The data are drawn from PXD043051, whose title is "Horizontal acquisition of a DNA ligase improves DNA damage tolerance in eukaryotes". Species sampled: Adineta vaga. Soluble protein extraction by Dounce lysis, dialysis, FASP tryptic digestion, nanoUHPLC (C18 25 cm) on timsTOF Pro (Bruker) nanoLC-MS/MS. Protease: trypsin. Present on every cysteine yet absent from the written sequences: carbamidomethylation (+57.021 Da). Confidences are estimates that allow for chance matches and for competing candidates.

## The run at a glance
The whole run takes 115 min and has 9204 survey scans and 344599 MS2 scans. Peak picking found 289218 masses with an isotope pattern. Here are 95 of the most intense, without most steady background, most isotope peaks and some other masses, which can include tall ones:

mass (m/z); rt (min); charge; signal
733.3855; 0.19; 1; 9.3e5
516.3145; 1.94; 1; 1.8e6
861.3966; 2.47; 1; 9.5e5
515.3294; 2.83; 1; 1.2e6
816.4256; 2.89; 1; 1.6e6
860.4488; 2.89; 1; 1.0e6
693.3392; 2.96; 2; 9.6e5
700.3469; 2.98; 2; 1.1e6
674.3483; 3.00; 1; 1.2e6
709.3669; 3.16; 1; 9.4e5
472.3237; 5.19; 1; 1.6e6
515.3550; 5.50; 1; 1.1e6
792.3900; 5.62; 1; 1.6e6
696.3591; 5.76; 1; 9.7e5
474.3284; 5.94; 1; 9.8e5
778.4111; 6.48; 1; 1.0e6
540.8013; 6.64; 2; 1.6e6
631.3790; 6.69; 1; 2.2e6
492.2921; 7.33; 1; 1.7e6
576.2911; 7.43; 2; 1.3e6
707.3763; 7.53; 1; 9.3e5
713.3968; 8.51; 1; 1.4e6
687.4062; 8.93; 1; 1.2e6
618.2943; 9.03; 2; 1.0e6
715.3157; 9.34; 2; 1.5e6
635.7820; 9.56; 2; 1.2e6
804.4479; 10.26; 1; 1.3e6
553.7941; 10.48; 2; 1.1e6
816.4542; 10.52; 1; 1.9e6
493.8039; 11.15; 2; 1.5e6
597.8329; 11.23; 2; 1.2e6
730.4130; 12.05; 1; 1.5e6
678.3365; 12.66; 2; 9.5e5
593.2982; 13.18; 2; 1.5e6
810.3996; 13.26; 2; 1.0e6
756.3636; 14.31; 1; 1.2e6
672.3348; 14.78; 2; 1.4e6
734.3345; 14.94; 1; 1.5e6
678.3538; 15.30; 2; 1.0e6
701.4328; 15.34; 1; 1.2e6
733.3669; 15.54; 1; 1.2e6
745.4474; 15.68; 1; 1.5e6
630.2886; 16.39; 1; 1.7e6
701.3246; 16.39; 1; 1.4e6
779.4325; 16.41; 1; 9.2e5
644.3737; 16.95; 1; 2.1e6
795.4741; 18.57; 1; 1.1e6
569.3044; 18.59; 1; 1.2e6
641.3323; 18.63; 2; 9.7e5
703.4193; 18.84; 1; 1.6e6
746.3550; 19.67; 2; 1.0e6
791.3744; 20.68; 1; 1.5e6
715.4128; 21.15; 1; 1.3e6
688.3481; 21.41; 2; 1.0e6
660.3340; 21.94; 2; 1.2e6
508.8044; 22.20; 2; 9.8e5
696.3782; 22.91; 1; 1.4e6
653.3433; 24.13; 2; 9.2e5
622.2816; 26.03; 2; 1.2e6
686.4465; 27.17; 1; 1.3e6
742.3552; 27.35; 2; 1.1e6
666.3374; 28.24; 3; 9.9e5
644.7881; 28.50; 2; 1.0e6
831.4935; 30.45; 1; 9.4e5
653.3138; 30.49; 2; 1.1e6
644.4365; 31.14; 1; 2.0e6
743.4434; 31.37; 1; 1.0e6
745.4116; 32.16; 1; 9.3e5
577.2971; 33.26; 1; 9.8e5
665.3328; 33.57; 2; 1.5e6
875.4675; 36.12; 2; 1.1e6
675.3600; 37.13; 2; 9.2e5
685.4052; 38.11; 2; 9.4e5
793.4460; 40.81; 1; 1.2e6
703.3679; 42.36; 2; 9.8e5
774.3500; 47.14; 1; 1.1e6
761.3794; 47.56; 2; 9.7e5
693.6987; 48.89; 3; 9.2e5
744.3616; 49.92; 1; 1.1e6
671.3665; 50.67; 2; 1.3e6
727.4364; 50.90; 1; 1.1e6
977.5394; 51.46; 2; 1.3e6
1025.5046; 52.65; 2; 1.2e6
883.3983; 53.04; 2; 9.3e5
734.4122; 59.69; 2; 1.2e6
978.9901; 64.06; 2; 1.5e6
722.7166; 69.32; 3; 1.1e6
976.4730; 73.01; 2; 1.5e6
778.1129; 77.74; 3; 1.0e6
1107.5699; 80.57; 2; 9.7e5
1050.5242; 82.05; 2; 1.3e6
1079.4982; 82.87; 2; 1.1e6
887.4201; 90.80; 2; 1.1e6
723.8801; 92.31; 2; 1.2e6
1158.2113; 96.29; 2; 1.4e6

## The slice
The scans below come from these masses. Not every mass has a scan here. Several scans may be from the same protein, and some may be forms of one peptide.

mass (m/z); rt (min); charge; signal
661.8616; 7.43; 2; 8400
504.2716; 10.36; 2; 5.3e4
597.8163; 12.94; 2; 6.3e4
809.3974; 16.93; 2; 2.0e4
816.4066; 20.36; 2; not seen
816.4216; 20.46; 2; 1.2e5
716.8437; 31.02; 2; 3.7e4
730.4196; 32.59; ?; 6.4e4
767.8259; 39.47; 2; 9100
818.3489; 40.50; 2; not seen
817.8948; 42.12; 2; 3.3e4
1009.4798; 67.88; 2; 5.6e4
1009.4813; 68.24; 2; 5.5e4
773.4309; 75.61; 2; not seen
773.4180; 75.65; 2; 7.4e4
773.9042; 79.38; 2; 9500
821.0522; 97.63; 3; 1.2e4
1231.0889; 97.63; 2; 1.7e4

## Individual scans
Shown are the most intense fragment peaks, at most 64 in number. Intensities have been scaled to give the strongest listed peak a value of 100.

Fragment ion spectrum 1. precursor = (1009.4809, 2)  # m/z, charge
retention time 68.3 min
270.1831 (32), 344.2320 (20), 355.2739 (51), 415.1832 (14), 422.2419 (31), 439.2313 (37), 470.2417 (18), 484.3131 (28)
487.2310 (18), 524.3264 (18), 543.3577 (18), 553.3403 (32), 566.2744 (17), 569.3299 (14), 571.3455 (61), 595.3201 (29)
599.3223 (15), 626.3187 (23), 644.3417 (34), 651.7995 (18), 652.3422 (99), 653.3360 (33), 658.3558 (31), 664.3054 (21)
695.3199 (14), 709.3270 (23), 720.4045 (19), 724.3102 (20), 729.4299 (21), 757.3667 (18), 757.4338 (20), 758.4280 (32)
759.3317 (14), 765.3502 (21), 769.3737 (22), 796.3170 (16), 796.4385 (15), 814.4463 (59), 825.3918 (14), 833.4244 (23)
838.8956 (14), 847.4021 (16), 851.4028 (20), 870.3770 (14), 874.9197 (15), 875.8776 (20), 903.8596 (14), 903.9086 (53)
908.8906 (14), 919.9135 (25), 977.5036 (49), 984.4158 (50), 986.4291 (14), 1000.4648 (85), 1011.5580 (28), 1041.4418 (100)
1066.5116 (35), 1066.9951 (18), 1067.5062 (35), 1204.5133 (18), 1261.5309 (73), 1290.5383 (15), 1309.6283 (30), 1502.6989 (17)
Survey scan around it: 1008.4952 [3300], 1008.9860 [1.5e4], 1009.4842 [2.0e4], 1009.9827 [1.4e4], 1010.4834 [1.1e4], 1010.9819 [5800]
Suggested sequence: LVGLTSWGYGCGDGGVYTR
Reliability: 50%
Runners-up: IVGLTSWGYGCGDGGVYTR 50%
From: Peptidase S1 domain-containing protein (EDS130_LOCUS8582, A0A813Y1V9, Adineta ricciae)
Fragment matches, taking the likeliest candidate: b(3) (270.1831) | y(3) (439.2313) | b(5) (484.3131) | b(6)-H2O (553.3403) | b(6) (571.3455) | y(5) (595.3201) | y(6) (652.3422) | y(13)^2 (724.3102) | a(7) (729.4299) | b(7) (757.4338) | b(8)-H2O (796.4385) | b(8) (814.4463) | b(9) (977.5036) | y(9) (984.4158) | precursor-H2O^2 (1000.4648) | y(10) (1041.4418) | y(11) (1204.5133) | y(12) (1261.5309)

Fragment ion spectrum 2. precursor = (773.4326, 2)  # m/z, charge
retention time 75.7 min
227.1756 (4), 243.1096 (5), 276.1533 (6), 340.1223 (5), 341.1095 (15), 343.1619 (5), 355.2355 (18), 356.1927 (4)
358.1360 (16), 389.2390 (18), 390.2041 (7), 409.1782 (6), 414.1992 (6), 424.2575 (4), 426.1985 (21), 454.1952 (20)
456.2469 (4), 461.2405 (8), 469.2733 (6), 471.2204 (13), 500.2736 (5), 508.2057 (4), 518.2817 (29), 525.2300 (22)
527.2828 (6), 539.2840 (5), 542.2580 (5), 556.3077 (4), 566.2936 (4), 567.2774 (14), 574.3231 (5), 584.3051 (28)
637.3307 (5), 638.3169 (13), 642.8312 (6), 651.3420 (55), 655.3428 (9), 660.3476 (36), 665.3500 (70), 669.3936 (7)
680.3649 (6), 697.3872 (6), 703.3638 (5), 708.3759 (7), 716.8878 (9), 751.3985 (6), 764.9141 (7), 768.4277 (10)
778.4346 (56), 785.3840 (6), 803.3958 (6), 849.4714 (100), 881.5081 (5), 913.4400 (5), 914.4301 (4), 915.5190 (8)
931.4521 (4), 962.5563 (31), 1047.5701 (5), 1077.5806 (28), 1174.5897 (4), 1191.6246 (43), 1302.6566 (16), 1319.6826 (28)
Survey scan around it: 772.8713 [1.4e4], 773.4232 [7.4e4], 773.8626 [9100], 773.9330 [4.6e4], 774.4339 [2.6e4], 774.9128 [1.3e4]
Suggested sequence: LIQNDIALFELEK
Reliability: 99%
From: Peptidase S1 domain-containing protein (EDS130_LOCUS8582, A0A813Y1V9, Adineta ricciae)
Fragment matches: b(2) (227.1756) | internal QN (243.1096) | y(2) (276.1533) | internal NDI (343.1619) | b(3) (355.2355) | internal IQN (356.1927) | internal QND (358.1360) | y(3) (389.2390) | internal LFE (390.2041) | internal NDIA (414.1992) | internal ALFE (461.2405) | b(4) (469.2733) | internal IQND (471.2204) | y(4)-H2O (500.2736) | y(4) (518.2817) | a(5) (556.3077) | b(5)-H2O (566.2936) | b(5)-NH3 (567.2774) | b(5) (584.3051) | y(11)-H2O^2 (651.3420) | y(11)^2 (660.3476) | y(5) (665.3500) | a(6) (669.3936) | b(6)-NH3 (680.3649) | b(6) (697.3872) | y(12)-NH3^2 (708.3759) | y(12)^2 (716.8878) | b(7)-NH3 (751.3985) | precursor-NH3^2 (764.9141) | b(7) (768.4277) | y(6) (778.4346) | y(7) (849.4714) | b(8) (881.5081) | y(8) (962.5563) | y(9) (1077.5806) | y(10)-NH3 (1174.5897) | y(10) (1191.6246) | y(11)-NH3 (1302.6566) | y(11) (1319.6826)

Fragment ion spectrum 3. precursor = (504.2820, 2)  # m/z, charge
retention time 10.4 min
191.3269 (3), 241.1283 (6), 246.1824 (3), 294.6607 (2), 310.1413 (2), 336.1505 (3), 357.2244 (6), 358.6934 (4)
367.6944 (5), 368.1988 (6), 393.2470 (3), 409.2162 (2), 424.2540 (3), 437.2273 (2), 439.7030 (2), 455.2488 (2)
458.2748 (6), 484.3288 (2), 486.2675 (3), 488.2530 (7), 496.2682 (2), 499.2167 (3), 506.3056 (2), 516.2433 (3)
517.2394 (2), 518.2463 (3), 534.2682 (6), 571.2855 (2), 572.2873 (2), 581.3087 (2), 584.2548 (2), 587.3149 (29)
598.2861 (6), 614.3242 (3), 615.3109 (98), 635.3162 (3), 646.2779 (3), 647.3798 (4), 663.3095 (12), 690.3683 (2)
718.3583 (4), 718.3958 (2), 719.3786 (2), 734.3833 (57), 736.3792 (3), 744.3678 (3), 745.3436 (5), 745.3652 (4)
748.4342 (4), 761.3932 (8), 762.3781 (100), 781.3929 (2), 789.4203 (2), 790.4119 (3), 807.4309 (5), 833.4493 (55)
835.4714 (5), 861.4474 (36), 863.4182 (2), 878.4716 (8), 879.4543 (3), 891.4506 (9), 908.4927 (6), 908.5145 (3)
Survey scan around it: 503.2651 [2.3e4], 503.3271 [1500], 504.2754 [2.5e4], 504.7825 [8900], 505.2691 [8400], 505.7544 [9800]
Suggested sequence: VTREEFVK
Reliability: 99%
From: Uncharacterized protein (EDS130_LOCUS5571, A0A813TN54, Adineta ricciae)
Fragment matches: y(2) (246.1824) | b(3) (357.2244) | y(3) (393.2470) | a(4) (458.2748) | b(4) (486.2675) | internal TREE (516.2433) | a(5) (587.3149) | b(5)-NH3 (598.2861) | b(5) (615.3109) | a(6) (734.3833) | b(6)-H2O (744.3678) | b(6) (762.3781) | y(6)-H2O (789.4203) | y(6)-NH3 (790.4119) | y(6) (807.4309) | a(7) (833.4493) | b(7) (861.4474) | y(7)-NH3 (891.4506) | y(7) (908.4927)

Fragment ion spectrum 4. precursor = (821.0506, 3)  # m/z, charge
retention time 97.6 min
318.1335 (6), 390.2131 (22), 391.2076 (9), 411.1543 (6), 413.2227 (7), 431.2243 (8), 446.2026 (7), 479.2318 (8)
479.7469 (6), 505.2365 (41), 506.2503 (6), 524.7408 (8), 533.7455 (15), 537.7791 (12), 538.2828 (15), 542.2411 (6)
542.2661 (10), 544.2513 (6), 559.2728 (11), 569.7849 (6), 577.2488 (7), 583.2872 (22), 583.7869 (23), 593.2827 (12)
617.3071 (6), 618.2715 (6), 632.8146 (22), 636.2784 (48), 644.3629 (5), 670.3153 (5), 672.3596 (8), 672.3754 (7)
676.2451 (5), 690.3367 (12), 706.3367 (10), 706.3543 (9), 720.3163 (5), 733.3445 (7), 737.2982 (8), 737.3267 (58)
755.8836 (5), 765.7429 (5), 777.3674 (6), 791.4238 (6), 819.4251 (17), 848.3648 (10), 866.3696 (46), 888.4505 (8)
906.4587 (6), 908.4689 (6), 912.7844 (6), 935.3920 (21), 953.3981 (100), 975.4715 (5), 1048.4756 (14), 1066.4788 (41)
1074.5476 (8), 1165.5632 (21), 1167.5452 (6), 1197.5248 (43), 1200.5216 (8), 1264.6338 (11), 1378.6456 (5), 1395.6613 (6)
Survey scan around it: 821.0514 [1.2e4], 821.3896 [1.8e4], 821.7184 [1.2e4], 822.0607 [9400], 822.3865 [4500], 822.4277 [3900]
Suggested sequence: LSTEQLFSCVVMLSETM[+15.9949]DGAAR
Reliability: 99%
From: Uncharacterized protein (EDS130_LOCUS5571, A0A813TN54, Adineta ricciae)
Fragment matches: y(10)-H2O^2 (524.7408) | y(10)^2 (533.7455) | b(5)-NH3 (542.2411) | b(5) (559.2728) | y(6)-H2O (618.2715) | y(6) (636.2784) | a(6) (644.3629) | b(6) (672.3596) | y(7) (737.3267) | b(7) (819.4251) | y(8)-H2O (848.3648) | y(8) (866.3696) | b(8)-H2O (888.4505) | b(8) (906.4587) | y(9)-H2O (935.3920) | y(9) (953.3981) | b(9)-H2O (1048.4756) | b(10) (1165.5632) | y(11) (1197.5248) | b(11) (1264.6338) | b(12)-NH3 (1378.6456) | b(12) (1395.6613)

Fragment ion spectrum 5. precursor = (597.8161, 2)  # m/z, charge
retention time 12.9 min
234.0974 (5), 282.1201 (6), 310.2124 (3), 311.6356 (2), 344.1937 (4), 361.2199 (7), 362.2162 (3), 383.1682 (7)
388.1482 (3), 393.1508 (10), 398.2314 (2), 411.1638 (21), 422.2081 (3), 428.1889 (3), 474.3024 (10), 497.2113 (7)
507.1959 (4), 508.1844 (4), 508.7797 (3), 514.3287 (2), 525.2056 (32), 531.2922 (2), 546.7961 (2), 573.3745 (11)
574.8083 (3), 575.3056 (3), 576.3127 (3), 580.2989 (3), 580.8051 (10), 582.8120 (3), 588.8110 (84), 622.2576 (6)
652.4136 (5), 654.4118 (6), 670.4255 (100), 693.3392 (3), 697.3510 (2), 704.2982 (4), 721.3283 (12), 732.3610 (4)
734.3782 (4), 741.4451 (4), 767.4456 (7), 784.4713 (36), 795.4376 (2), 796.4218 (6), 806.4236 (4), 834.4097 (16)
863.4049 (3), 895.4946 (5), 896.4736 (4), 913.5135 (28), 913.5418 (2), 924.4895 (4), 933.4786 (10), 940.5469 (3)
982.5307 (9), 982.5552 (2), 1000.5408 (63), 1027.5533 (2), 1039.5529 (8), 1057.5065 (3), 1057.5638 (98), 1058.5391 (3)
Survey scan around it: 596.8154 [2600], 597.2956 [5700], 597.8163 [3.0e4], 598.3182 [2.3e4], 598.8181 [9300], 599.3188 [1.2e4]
Suggested sequence: HGSENPVLVSR
Reliability: 99%
From: Uncharacterized protein (EDS130_LOCUS5571, A0A813TN54, Adineta ricciae)
Fragment matches: b(3) (282.1201) | internal PVL (310.2124) | b(6)^2 (311.6356) | y(3)-NH3 (344.1937) | y(3) (361.2199) | a(4) (383.1682) | internal GSEN (388.1482) | b(4)-H2O (393.1508) | b(4) (411.1638) | y(4) (474.3024) | a(5) (497.2113) | b(5)-H2O (507.1959) | b(5)-NH3 (508.1844) | b(5) (525.2056) | y(5) (573.3745) | precursor-H2O^2 (588.8110) | b(6) (622.2576) | y(6)-H2O (652.4136) | y(6) (670.4255) | b(7)-NH3 (704.2982) | b(7) (721.3283) | y(7)-NH3 (767.4456) | y(7) (784.4713) | b(8) (834.4097) | y(8)-H2O (895.4946) | y(8)-NH3 (896.4736) | y(8) (913.5135) | b(9) (933.4786) | y(9)-H2O (982.5307) | y(9) (1000.5408) | y(10)-H2O (1039.5529) | y(10) (1057.5638)

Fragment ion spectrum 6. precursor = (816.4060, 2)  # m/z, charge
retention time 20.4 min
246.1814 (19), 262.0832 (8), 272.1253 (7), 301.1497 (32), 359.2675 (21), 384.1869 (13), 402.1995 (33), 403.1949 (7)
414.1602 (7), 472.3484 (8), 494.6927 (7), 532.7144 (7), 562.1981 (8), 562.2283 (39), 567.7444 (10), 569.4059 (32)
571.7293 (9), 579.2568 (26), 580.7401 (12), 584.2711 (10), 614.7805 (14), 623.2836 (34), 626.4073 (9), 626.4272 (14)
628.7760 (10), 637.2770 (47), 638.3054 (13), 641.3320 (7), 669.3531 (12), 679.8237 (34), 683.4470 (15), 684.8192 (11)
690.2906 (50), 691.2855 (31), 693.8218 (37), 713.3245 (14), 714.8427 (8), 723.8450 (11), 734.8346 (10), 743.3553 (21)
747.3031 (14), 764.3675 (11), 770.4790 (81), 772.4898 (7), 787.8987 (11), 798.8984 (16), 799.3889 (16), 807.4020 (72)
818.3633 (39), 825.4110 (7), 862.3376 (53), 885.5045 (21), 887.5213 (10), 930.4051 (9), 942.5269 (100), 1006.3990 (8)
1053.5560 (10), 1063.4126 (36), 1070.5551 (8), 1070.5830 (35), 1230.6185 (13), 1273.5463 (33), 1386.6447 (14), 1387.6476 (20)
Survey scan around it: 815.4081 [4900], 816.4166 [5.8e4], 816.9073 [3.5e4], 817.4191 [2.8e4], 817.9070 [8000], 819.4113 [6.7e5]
Suggested sequence: none found

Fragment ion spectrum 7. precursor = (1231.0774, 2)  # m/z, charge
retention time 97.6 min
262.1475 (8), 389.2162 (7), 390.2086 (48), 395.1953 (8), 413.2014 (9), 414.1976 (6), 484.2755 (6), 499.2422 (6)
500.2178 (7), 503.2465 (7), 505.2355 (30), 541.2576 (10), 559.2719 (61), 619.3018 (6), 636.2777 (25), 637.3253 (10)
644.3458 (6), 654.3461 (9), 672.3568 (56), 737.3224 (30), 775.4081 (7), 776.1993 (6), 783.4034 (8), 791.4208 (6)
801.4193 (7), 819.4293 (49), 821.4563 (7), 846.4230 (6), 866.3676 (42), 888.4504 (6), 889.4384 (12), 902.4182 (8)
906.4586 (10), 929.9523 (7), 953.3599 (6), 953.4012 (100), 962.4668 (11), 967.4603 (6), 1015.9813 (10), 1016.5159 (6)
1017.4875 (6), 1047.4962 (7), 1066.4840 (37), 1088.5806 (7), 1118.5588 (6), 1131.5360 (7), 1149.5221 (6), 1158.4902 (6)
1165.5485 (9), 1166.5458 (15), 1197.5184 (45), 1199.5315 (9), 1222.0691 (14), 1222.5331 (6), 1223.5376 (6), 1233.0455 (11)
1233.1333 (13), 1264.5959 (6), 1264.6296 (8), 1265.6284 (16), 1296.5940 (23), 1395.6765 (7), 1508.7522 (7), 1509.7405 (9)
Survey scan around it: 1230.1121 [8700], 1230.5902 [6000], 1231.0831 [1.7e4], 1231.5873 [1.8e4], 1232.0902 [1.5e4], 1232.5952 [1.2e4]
Same neutral mass as scan 4, in a different charge state and at about the same time. Recurring here: scan 4's b(10), b(11), b(12), y(6), y(7), y(8), y(9) and y(11).
Suggested sequence: LSTEQLFSCVVMLSETM[+15.9949]DGAAR
Reliability: 99%
From: Uncharacterized protein (EDS130_LOCUS5571, A0A813TN54, Adineta ricciae)
Fragment matches: internal QLF (389.2162) | b(4)-H2O (413.2014) | b(5)-H2O (541.2576) | b(5) (559.2719) | y(6) (636.2777) | b(6)-H2O (654.3461) | b(6) (672.3568) | y(7) (737.3224) | b(7)-H2O (801.4193) | b(7) (819.4293) | y(8) (866.3676) | b(8)-H2O (888.4504) | b(8)-NH3 (889.4384) | b(8) (906.4586) | y(9) (953.4012) | y(18)^2 (1015.9813) | b(9) (1066.4840) | b(10) (1165.5485) | y(11) (1197.5184) | precursor-H2O^2 (1222.0691) | b(11) (1264.6296) | y(12) (1296.5940) | b(12) (1395.6765) | b(13) (1508.7522)

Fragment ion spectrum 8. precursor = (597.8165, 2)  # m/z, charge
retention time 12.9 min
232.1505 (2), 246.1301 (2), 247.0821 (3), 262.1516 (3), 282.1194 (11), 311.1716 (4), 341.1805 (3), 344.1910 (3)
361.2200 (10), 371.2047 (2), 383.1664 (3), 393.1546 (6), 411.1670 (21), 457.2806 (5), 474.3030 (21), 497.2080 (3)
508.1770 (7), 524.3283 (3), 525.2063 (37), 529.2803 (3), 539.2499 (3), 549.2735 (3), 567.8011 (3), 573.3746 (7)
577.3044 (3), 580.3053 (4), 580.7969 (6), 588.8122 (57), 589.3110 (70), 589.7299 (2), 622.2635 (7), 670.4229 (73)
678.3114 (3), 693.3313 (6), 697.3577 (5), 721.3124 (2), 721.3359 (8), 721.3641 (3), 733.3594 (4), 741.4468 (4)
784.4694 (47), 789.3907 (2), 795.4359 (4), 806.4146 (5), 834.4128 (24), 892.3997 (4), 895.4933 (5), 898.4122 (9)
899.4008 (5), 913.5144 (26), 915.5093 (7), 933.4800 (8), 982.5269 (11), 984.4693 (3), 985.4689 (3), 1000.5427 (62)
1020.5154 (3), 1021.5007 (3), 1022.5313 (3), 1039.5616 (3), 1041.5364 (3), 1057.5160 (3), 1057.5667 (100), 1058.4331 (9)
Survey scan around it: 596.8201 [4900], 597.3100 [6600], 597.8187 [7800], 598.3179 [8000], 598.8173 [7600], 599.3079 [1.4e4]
The same precursor as scan 5 and at about the same time. Recurring here: scan 5's y(3), y(4), y(5), y(6), y(7), y(8), y(9) and y(10).
Suggested sequence: HGSENPVLVSR
Reliability: 99%
From: Uncharacterized protein (EDS130_LOCUS5571, A0A813TN54, Adineta ricciae)
Fragment matches: y(2) (262.1516) | b(3) (282.1194) | internal NPV (311.1716) | y(3)-NH3 (344.1910) | y(3) (361.2200) | a(4) (383.1664) | b(4)-H2O (393.1546) | b(4) (411.1670) | y(4)-NH3 (457.2806) | y(4) (474.3030) | a(5) (497.2080) | b(5)-NH3 (508.1770) | b(5) (525.2063) | y(10)^2 (529.2803) | y(5) (573.3746) | precursor-H2O^2 (588.8122) | precursor-NH3^2 (589.3110) | b(6) (622.2635) | y(6) (670.4229) | a(7) (693.3313) | b(7) (721.3359) | y(7) (784.4694) | a(8) (806.4146) | b(8) (834.4128) | y(8)-H2O (895.4933) | y(8) (913.5144) | b(9) (933.4800) | y(9)-H2O (982.5269) | y(9) (1000.5427) | b(10) (1020.5154) | y(10)-H2O (1039.5616) | y(10) (1057.5667)

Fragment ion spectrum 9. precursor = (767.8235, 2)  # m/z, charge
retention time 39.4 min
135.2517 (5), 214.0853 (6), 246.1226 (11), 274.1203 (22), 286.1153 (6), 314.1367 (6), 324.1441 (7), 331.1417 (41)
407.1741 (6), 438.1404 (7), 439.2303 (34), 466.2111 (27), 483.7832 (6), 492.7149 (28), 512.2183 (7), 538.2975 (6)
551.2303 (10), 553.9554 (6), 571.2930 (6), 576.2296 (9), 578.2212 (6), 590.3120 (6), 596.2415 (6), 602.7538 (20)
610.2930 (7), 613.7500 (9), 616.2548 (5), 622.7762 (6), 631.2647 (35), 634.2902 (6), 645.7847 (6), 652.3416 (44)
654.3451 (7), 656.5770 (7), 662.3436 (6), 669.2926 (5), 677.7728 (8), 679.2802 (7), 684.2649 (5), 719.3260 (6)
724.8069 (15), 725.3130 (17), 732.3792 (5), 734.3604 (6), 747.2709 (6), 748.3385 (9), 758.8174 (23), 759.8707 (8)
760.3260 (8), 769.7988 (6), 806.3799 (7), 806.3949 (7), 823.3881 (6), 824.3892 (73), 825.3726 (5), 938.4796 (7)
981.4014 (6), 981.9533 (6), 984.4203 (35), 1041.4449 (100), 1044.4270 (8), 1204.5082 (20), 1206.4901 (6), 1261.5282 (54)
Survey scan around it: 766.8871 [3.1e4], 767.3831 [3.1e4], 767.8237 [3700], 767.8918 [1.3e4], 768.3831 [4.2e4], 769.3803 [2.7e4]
Suggested sequence: SWGYGCGDGGVYTR
Reliability: 99%
From: Peptidase S1 domain-containing protein (EDS130_LOCUS8582, A0A813Y1V9, Adineta ricciae)
Fragment matches: a(2) (246.1226) | b(2) (274.1203) | b(3) (331.1417) | internal WGY (407.1741) | y(3) (439.2303) | y(9)^2 (492.7149) | y(10)-H2O^2 (512.2183) | y(4) (538.2975) | b(5) (551.2303) | y(11)^2 (602.7538) | y(12)^2 (631.2647) | y(6) (652.3416) | precursor-H2O^2 (758.8174) | y(8)-H2O (806.3799) | y(8) (824.3892) | y(9) (984.4203) | y(10) (1041.4449) | y(11) (1204.5082) | y(12) (1261.5282)

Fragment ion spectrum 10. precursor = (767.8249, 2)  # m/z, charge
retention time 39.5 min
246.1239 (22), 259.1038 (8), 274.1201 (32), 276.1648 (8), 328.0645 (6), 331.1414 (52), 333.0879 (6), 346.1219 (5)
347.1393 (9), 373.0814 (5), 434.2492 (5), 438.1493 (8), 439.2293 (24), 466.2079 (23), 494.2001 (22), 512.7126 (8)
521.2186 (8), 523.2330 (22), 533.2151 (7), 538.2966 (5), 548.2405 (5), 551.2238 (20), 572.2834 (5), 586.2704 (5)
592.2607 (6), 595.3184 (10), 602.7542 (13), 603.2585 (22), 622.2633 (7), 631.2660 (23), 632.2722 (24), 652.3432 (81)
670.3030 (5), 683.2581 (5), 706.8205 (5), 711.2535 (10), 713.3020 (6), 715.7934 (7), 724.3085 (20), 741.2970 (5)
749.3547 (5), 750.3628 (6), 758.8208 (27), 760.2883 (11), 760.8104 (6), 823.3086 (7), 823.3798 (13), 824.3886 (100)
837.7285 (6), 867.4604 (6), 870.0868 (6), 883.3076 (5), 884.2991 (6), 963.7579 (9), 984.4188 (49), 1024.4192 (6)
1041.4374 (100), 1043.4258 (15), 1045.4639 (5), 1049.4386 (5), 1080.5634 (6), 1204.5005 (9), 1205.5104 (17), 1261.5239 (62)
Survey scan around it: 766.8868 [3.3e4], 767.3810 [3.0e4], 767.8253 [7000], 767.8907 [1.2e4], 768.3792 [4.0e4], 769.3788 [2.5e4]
The same precursor as scan 9 and at about the same time. Recurring here: scan 9's y(6), y(8), y(9), y(10), y(11), y(11)^2, y(12) and y(12)^2.
Suggested sequence: SWGYGCGDGGVYTR
Reliability: 99%
From: Peptidase S1 domain-containing protein (EDS130_LOCUS8582, A0A813Y1V9, Adineta ricciae)
Fragment matches: a(2) (246.1239) | b(2) (274.1201) | y(2) (276.1648) | b(3) (331.1414) | internal CGD (333.0879) | y(3) (439.2293) | a(4) (466.2079) | b(4) (494.2001) | y(10)-NH3^2 (512.7126) | y(10)^2 (521.2186) | b(5)-H2O (533.2151) | y(4) (538.2966) | b(5) (551.2238) | y(5) (595.3184) | y(11)^2 (602.7542) | y(12)-H2O^2 (622.2633) | y(12)^2 (631.2660) | y(6) (652.3432) | a(6) (683.2581) | b(6) (711.2535) | y(13)-NH3^2 (715.7934) | y(13)^2 (724.3085) | y(7)-H2O (749.3547) | precursor-H2O^2 (758.8208) | y(8) (824.3886) | b(8) (883.3076) | y(9) (984.4188) | y(10)-NH3 (1024.4192) | y(10) (1041.4374) | y(11) (1204.5005) | y(12) (1261.5239)

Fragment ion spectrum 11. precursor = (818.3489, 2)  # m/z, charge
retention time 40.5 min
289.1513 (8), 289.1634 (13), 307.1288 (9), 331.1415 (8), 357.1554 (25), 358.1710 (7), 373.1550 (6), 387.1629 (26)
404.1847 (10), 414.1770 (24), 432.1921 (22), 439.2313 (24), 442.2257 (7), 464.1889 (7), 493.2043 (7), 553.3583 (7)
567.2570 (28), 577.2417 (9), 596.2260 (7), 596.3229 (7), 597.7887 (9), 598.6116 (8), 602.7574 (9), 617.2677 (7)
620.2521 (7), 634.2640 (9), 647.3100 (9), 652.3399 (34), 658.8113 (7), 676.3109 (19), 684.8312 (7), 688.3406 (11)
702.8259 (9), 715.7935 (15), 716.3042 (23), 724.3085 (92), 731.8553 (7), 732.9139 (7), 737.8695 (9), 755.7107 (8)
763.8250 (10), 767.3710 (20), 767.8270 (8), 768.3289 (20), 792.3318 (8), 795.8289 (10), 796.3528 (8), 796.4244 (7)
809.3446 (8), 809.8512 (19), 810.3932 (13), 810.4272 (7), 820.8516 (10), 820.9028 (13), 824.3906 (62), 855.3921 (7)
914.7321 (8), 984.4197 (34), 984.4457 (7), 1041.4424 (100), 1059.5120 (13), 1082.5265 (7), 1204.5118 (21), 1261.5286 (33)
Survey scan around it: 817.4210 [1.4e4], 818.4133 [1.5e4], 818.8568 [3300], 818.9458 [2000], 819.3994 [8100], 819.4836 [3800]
Against scan 10, this peptide measures about 101.05 Da heavier. Recurring here: that scan's y(6), y(8), y(9), y(10), y(11), y(11)^2, y(12) and y(13)^2. Shifted by that mass: scan 10's b(3) to 432.1921 (b(4) here).
Suggested sequence: TSWGYGCGDGGVYTR
Reliability: 99%
From: Peptidase S1 domain-containing protein (EDS130_LOCUS8582, A0A813Y1V9, Adineta ricciae)
Fragment matches: internal SWG (331.1415) | b(3)-H2O (357.1554) | y(8)-NH3^2 (404.1847) | b(4)-H2O (414.1770) | b(4) (432.1921) | y(3) (439.2313) | b(5)-H2O (577.2417) | y(11)^2 (602.7574) | b(6)-H2O (634.2640) | y(6) (652.3399) | y(13)-NH3^2 (715.7935) | y(13)^2 (724.3085) | y(7) (767.3710) | y(14)^2 (767.8270) | precursor-H2O^2 (809.3446) | y(8) (824.3906) | y(9) (984.4197) | y(10) (1041.4424) | y(11) (1204.5118) | y(12) (1261.5286)

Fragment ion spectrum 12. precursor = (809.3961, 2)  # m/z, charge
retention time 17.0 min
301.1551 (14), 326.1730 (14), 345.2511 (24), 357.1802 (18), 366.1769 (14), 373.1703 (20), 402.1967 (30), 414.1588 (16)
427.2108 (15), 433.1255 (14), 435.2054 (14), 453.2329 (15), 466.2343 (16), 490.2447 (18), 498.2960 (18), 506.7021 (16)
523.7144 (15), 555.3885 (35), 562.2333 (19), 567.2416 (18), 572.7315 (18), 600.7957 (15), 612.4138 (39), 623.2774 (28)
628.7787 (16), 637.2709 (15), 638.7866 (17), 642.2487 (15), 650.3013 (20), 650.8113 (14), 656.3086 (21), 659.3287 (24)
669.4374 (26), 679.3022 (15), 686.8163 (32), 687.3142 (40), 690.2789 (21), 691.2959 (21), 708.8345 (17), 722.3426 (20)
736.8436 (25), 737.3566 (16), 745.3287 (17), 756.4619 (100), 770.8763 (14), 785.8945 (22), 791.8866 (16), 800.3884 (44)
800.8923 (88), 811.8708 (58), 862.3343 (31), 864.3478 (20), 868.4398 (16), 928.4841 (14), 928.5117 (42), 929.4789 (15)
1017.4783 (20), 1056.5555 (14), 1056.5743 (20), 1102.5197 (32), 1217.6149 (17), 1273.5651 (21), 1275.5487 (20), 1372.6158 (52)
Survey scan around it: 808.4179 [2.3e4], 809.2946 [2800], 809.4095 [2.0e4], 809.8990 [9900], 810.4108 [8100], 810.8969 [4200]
Suggested sequence: GKDTCQGDSGGPLVVK
Reliability: 99%
From: Peptidase S1 domain-containing protein (EDS130_LOCUS8582, A0A813Y1V9, Adineta ricciae)
Fragment matches: b(3) (301.1551) | y(3) (345.2511) | b(4) (402.1967) | y(5) (555.3885) | b(5) (562.2333) | y(6) (612.4138) | b(13)^2 (637.2709) | y(13)-NH3^2 (650.8113) | y(13)^2 (659.3287) | y(7) (669.4374) | b(14)^2 (686.8163) | b(14)^2 iso1 (687.3142) | b(6) (690.2789) | y(8) (756.4619) | precursor-H2O^2 (800.3884) | precursor-NH3^2 (800.8923) | b(8) (862.3343) | y(10) (928.5117) | y(11) (1056.5743) | b(13) (1273.5651) | b(14) (1372.6158)

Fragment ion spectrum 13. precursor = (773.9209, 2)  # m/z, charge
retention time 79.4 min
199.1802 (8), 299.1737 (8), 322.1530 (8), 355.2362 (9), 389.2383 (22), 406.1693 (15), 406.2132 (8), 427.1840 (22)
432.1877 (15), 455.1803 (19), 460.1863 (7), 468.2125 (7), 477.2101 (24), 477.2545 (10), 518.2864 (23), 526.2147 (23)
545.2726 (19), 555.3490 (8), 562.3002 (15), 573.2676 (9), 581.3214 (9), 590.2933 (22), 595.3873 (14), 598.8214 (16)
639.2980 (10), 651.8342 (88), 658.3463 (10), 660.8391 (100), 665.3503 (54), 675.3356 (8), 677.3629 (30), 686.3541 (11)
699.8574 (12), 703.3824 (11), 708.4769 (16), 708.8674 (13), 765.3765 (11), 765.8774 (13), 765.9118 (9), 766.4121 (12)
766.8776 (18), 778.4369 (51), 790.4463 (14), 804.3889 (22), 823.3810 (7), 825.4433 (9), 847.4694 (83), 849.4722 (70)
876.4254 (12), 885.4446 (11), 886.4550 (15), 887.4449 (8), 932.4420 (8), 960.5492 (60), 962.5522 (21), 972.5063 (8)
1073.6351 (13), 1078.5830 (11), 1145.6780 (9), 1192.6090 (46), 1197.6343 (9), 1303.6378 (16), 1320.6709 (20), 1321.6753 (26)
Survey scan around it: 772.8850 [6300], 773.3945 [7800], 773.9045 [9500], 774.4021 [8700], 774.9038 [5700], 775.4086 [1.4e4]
Relative to scan 2, the neutral mass is about 0.98 Da heavier. Recurring here: that scan's b(3), y(3), y(4), y(5), y(6), y(7) and y(8). Moved by the same mass, divided by the ion's charge: that scan's y(10) to 1192.6090, y(11) to 1320.6709, y(11)^2 to 660.8391.
Suggested sequence: LIQN[+0.9840]DIALFELEK
Reliability: 90%
From: Peptidase S1 domain-containing protein (EDS130_LOCUS8582, A0A813Y1V9, Adineta ricciae)
Fragment matches: a(2) (199.1802) | b(3) (355.2362) | y(3) (389.2383) | y(4) (518.2864) | y(11)-H2O^2 (651.8342) | y(11)^2 (660.8391) | y(5) (665.3503) | y(12)-NH3^2 (708.8674) | y(6) (778.4369) | y(7) (849.4722) | y(8) (962.5522) | y(10) (1192.6090) | y(11)-NH3 (1303.6378) | y(11) (1320.6709) | y(11) iso1 (1321.6753)

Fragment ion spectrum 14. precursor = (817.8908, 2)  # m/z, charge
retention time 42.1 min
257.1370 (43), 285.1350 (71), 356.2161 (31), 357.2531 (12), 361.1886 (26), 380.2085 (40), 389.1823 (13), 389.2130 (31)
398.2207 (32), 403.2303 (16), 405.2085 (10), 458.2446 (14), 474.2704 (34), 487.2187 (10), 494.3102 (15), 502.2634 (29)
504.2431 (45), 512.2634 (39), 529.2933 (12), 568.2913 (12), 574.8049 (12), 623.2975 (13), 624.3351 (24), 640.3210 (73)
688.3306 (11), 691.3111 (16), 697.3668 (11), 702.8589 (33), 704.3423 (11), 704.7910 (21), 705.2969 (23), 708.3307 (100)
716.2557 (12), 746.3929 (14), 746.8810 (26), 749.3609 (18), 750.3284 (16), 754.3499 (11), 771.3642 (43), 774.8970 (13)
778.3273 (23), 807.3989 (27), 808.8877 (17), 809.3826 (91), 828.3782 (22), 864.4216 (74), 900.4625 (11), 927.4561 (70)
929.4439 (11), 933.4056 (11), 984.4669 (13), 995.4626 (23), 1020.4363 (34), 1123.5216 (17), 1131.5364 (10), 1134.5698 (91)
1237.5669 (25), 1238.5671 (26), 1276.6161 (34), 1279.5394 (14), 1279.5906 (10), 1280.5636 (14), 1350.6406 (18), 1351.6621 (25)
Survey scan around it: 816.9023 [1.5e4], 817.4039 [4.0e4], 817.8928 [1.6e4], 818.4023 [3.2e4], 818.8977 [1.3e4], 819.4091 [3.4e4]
Suggested sequence: HFINQMGVGFDNQK
Reliability: 99%
From: Uncharacterized protein (EDS130_LOCUS5571, A0A813TN54, Adineta ricciae)
Fragment matches: a(2) (257.1370) | b(2) (285.1350) | internal GVGF (361.1886) | b(3)-H2O (380.2085) | y(3) (389.2130) | b(3) (398.2207) | y(4)-NH3 (487.2187) | y(4) (504.2431) | b(4) (512.2634) | b(5)-NH3 (623.2975) | b(5) (640.3210) | y(6)-NH3 (691.3111) | y(6) (708.3307) | y(13)^2 (749.3609) | b(6) (771.3642) | y(7) (807.3989) | precursor-H2O^2 (808.8877) | precursor-NH3^2 (809.3826) | b(7) (828.3782) | y(8) (864.4216) | b(8) (927.4561) | b(9) (984.4669) | y(9) (995.4626) | y(10) (1123.5216) | b(10) (1131.5364) | y(11) (1237.5669) | y(11) iso1 (1238.5671) | y(12) (1350.6406)

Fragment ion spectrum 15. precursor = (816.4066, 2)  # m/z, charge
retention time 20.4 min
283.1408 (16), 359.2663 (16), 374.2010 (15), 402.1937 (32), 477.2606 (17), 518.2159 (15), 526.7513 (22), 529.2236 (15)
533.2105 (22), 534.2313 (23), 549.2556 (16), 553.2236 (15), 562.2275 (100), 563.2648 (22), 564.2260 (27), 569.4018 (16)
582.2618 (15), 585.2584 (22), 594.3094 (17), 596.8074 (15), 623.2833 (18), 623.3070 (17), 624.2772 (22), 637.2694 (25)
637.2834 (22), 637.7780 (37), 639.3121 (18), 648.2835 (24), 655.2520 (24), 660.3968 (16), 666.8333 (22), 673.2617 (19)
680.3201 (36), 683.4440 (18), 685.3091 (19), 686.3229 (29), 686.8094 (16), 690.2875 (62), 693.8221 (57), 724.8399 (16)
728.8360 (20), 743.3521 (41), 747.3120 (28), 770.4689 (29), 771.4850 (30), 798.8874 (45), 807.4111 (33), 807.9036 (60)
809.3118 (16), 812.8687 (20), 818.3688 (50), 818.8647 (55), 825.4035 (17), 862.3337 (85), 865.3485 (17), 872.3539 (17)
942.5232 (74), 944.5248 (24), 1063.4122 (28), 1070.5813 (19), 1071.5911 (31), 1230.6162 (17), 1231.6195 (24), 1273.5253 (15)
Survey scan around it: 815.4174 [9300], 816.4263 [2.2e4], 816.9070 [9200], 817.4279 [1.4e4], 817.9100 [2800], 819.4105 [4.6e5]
Suggested sequence: no peptide assigned

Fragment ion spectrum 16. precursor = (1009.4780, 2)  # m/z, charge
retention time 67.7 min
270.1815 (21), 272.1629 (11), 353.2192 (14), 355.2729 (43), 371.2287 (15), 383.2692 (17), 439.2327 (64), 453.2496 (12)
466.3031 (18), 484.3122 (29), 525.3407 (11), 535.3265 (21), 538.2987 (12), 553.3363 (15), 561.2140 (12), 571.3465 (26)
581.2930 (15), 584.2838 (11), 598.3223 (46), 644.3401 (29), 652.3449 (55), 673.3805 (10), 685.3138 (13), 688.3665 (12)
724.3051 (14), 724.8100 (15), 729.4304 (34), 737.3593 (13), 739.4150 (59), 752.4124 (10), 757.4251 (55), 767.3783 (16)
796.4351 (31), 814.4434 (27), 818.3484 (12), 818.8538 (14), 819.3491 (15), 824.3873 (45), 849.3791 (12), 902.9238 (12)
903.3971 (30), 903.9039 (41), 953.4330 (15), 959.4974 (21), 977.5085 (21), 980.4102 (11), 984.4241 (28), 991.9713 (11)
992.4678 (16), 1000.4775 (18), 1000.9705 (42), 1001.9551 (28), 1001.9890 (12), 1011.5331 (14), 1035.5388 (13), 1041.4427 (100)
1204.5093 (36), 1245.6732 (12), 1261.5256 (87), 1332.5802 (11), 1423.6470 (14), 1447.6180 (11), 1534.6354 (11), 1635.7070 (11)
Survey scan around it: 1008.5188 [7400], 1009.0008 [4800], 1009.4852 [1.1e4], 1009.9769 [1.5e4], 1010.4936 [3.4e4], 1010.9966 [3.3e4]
Suggested sequence: LVGLTSWGYGCGDGGVYTR
Reliability: 50%
Runners-up: IVGLTSWGYGCGDGGVYTR 50%
From: Peptidase S1 domain-containing protein (EDS130_LOCUS8582, A0A813Y1V9, Adineta ricciae)
Fragment matches, taking the likeliest candidate: b(3) (270.1815) | internal GLT (272.1629) | a(4) (355.2729) | internal VGLT (371.2287) | b(4) (383.2692) | y(3) (439.2327) | b(5)-H2O (466.3031) | b(5) (484.3122) | y(4) (538.2987) | b(6)-H2O (553.3363) | b(6) (571.3465) | y(6) (652.3449) | y(13)^2 (724.3051) | y(13)^2 iso1 (724.8100) | a(7) (729.4304) | b(7)-H2O (739.4150) | b(7) (757.4251) | y(7) (767.3783) | b(8)-H2O (796.4351) | b(8) (814.4434) | y(15)^2 (818.3484) | y(15)^2 iso1 (818.8538) | y(15)^2 iso2 (819.3491) | y(8) (824.3873) | y(17)^2 (903.3971) | y(17)^2 iso1 (903.9039) | b(9)-H2O (959.4974) | b(9) (977.5085) | y(9) (984.4241) | precursor-H2O^2 (1000.4775) | precursor-NH3^2 (1000.9705) | y(10) (1041.4427) | y(11) (1204.5093) | y(12) (1261.5256) | b(14) (1423.6470) | y(13) (1447.6180) | y(14) (1534.6354) | y(15) (1635.7070)

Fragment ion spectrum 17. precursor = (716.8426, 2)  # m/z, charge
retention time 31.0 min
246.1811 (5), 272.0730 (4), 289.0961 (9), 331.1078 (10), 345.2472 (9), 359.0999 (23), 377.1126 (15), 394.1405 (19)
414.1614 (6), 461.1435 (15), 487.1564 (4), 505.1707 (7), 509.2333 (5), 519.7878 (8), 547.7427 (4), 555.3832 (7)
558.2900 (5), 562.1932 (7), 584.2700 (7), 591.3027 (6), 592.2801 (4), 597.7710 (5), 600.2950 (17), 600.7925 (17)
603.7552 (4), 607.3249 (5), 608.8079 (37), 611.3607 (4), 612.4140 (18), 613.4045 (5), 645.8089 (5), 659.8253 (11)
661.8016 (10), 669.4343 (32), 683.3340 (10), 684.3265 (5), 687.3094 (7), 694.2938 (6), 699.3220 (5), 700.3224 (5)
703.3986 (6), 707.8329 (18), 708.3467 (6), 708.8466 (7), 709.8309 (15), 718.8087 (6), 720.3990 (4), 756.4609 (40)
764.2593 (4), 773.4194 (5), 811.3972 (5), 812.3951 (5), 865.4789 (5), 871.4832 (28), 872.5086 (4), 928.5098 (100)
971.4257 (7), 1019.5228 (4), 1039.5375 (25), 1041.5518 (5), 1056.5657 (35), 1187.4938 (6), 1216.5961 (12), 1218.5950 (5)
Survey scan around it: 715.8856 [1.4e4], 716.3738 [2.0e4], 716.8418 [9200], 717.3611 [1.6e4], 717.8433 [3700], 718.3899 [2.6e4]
Compared with scan 12, the neutral mass is about 185.11 Da lighter. Shared peaks include that scan's y(3), y(5), y(6), y(7), y(8), y(10) and y(11). Shifted by that mass: that scan's b(6) to 505.1707 (b(4) here), b(14) to 1187.4938 (b(12) here).
Suggested sequence: DTCQGDSGGPLVVK
Reliability: 99%
From: Peptidase S1 domain-containing protein (EDS130_LOCUS8582, A0A813Y1V9, Adineta ricciae)
Fragment matches: y(2) (246.1811) | internal CQ (289.0961) | y(3) (345.2472) | b(3)-H2O (359.0999) | b(3) (377.1126) | internal CQGD (461.1435) | b(4)-H2O (487.1564) | b(4) (505.1707) | y(11)-H2O^2 (519.7878) | y(5) (555.3832) | b(5) (562.1932) | y(12)-NH3^2 (600.2950) | y(12)-NH3^2 iso1 (600.7925) | y(12)^2 (608.8079) | y(6) (612.4140) | y(7) (669.4343) | precursor-H2O^2 (707.8329) | y(8) (756.4609) | b(7) (764.2593) | y(9) (871.4832) | y(10) (928.5098) | y(11)-NH3 (1039.5375) | y(11) (1056.5657) | b(12) (1187.4938) | y(12) (1216.5961)

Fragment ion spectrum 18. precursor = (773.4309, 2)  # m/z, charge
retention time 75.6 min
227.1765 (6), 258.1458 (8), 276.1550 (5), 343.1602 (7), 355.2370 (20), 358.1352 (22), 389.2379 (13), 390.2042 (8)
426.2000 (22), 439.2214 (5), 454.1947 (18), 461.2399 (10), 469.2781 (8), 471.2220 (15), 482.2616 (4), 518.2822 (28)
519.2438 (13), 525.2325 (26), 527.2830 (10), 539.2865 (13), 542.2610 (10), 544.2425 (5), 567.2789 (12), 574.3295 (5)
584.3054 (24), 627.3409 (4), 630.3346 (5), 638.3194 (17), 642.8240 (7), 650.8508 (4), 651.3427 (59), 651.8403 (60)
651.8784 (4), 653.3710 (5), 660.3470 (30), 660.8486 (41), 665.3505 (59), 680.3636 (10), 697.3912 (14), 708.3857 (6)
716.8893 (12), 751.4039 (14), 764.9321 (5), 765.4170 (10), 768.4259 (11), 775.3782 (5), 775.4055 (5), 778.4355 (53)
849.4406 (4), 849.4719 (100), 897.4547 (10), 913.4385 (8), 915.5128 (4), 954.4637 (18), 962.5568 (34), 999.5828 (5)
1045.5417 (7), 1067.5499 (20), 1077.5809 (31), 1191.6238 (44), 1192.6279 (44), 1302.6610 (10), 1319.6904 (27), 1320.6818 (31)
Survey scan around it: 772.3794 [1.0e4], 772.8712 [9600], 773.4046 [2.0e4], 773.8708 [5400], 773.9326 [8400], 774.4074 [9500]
The same precursor as scan 2 and at about the same time. Shared peaks include scan 2's y(6), y(7), y(8), y(9), y(10), y(11), y(11)^2 and y(12)^2.
Suggested sequence: LIQNDIALFELEK
Reliability: 99%
From: Peptidase S1 domain-containing protein (EDS130_LOCUS8582, A0A813Y1V9, Adineta ricciae)
Fragment matches: b(2) (227.1765) | y(2)-H2O (258.1458) | y(2) (276.1550) | internal NDI (343.1602) | b(3) (355.2370) | internal QND (358.1352) | y(3) (389.2379) | internal LFE (390.2042) | internal ALFE (461.2399) | b(4) (469.2781) | internal IQND (471.2220) | y(4) (518.2822) | internal FELE (519.2438) | b(5)-NH3 (567.2789) | b(5) (584.3054) | y(11)-H2O^2 (651.3427) | y(11)-NH3^2 (651.8403) | y(11)^2 (660.3470) | y(11)^2 iso1 (660.8486) | y(5) (665.3505) | b(6)-NH3 (680.3636) | b(6) (697.3912) | y(12)^2 (716.8893) | b(7)-NH3 (751.4039) | b(7) (768.4259) | y(6) (778.4355) | y(7) (849.4719) | y(8) (962.5568) | y(9) (1077.5809) | y(10) (1191.6238) | y(10) iso1 (1192.6279) | y(11)-NH3 (1302.6610) | y(11) (1319.6904)

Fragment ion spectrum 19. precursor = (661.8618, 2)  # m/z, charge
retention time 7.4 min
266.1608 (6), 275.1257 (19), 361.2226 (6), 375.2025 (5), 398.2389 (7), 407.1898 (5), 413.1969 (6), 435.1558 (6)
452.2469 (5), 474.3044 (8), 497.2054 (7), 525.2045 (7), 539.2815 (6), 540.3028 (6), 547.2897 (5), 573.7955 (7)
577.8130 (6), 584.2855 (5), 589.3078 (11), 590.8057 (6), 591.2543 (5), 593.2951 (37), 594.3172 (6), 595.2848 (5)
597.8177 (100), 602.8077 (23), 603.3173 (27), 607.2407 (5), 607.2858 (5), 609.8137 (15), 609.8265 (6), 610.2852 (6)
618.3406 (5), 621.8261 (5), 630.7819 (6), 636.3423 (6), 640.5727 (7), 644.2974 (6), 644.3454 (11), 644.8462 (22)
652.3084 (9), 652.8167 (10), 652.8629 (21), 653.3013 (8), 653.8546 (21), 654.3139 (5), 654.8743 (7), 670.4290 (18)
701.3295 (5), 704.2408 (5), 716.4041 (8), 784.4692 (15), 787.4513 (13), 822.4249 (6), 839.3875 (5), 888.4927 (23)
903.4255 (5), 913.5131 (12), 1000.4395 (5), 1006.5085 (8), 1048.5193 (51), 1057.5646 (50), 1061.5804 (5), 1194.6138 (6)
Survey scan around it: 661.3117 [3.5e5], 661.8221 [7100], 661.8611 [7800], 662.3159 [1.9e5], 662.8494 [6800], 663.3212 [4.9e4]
Against scan 8, this peptide measures about 128.09 Da heavier. Shared peaks include that scan's y(3), y(4), y(6), y(7), y(8) and y(10). Moved by the same mass: scan 8's b(5) to 653.3013 (b(6) here), b(9) to 1061.5804 (b(10) here).
Suggested sequence: KHGSENPVLVSR
Reliability: 99%
From: Uncharacterized protein (EDS130_LOCUS5571, A0A813TN54, Adineta ricciae)
Fragment matches: b(2) (266.1608) | y(3) (361.2226) | y(4) (474.3044) | y(11)-NH3^2 (589.3078) | y(11)^2 (597.8177) | precursor-H2O^2 (652.8629) | b(6) (653.3013) | y(6) (670.4290) | y(7) (784.4692) | y(8) (913.5131) | y(10) (1057.5646) | b(10) (1061.5804) | y(11) (1194.6138)

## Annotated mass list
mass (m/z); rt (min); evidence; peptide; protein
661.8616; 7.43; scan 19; KHGSENPVLVSR; Uncharacterized protein (A0A813TN54)
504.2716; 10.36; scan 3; VTREEFVK; Uncharacterized protein (A0A813TN54)
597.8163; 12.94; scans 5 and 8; HGSENPVLVSR; Uncharacterized protein (A0A813TN54)
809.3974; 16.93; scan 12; GKDTCQGDSGGPLVVK; Peptidase S1 domain-containing protein (A0A813Y1V9)
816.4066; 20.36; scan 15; unknown; -
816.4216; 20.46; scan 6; unknown; -
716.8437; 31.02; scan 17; DTCQGDSGGPLVVK; Peptidase S1 domain-containing protein (A0A813Y1V9)
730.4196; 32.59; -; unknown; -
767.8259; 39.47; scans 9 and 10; SWGYGCGDGGVYTR; Peptidase S1 domain-containing protein (A0A813Y1V9)
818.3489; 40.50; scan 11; TSWGYGCGDGGVYTR; Peptidase S1 domain-containing protein (A0A813Y1V9)
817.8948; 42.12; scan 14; HFINQMGVGFDNQK; Uncharacterized protein (A0A813TN54)
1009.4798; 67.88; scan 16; LVGLTSWGYGCGDGGVYTR (I or L uncertain); Peptidase S1 domain-containing protein (A0A813Y1V9)
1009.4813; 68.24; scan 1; LVGLTSWGYGCGDGGVYTR (I or L uncertain); Peptidase S1 domain-containing protein (A0A813Y1V9)
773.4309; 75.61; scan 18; LIQNDIALFELEK; Peptidase S1 domain-containing protein (A0A813Y1V9)
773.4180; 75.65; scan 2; LIQNDIALFELEK; Peptidase S1 domain-containing protein (A0A813Y1V9)
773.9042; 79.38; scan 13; LIQN[+0.9840]DIALFELEK; Peptidase S1 domain-containing protein (A0A813Y1V9)
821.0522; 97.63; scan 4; LSTEQLFSCVVMLSETM[+15.9949]DGAAR; Uncharacterized protein (A0A813TN54)
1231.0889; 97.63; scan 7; LSTEQLFSCVVMLSETM[+15.9949]DGAAR; Uncharacterized protein (A0A813TN54)

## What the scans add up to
- Scans 1, 2, 9, 10, 11, 12, 13, 16, 17 and 18: 6 peptides of Peptidase S1 domain-containing protein (EDS130_LOCUS8582, A0A813Y1V9, Adineta ricciae). These scans cover residues 119-131, 212-227 and 235-253 of its 269 residues.
- Scans 3, 4, 5, 7, 8, 14 and 19: 5 peptides of Uncharacterized protein (EDS130_LOCUS5571, A0A813TN54, Adineta ricciae). These scans cover residues 37-48, 53-66, 81-102 and 160-167 of its 180 residues.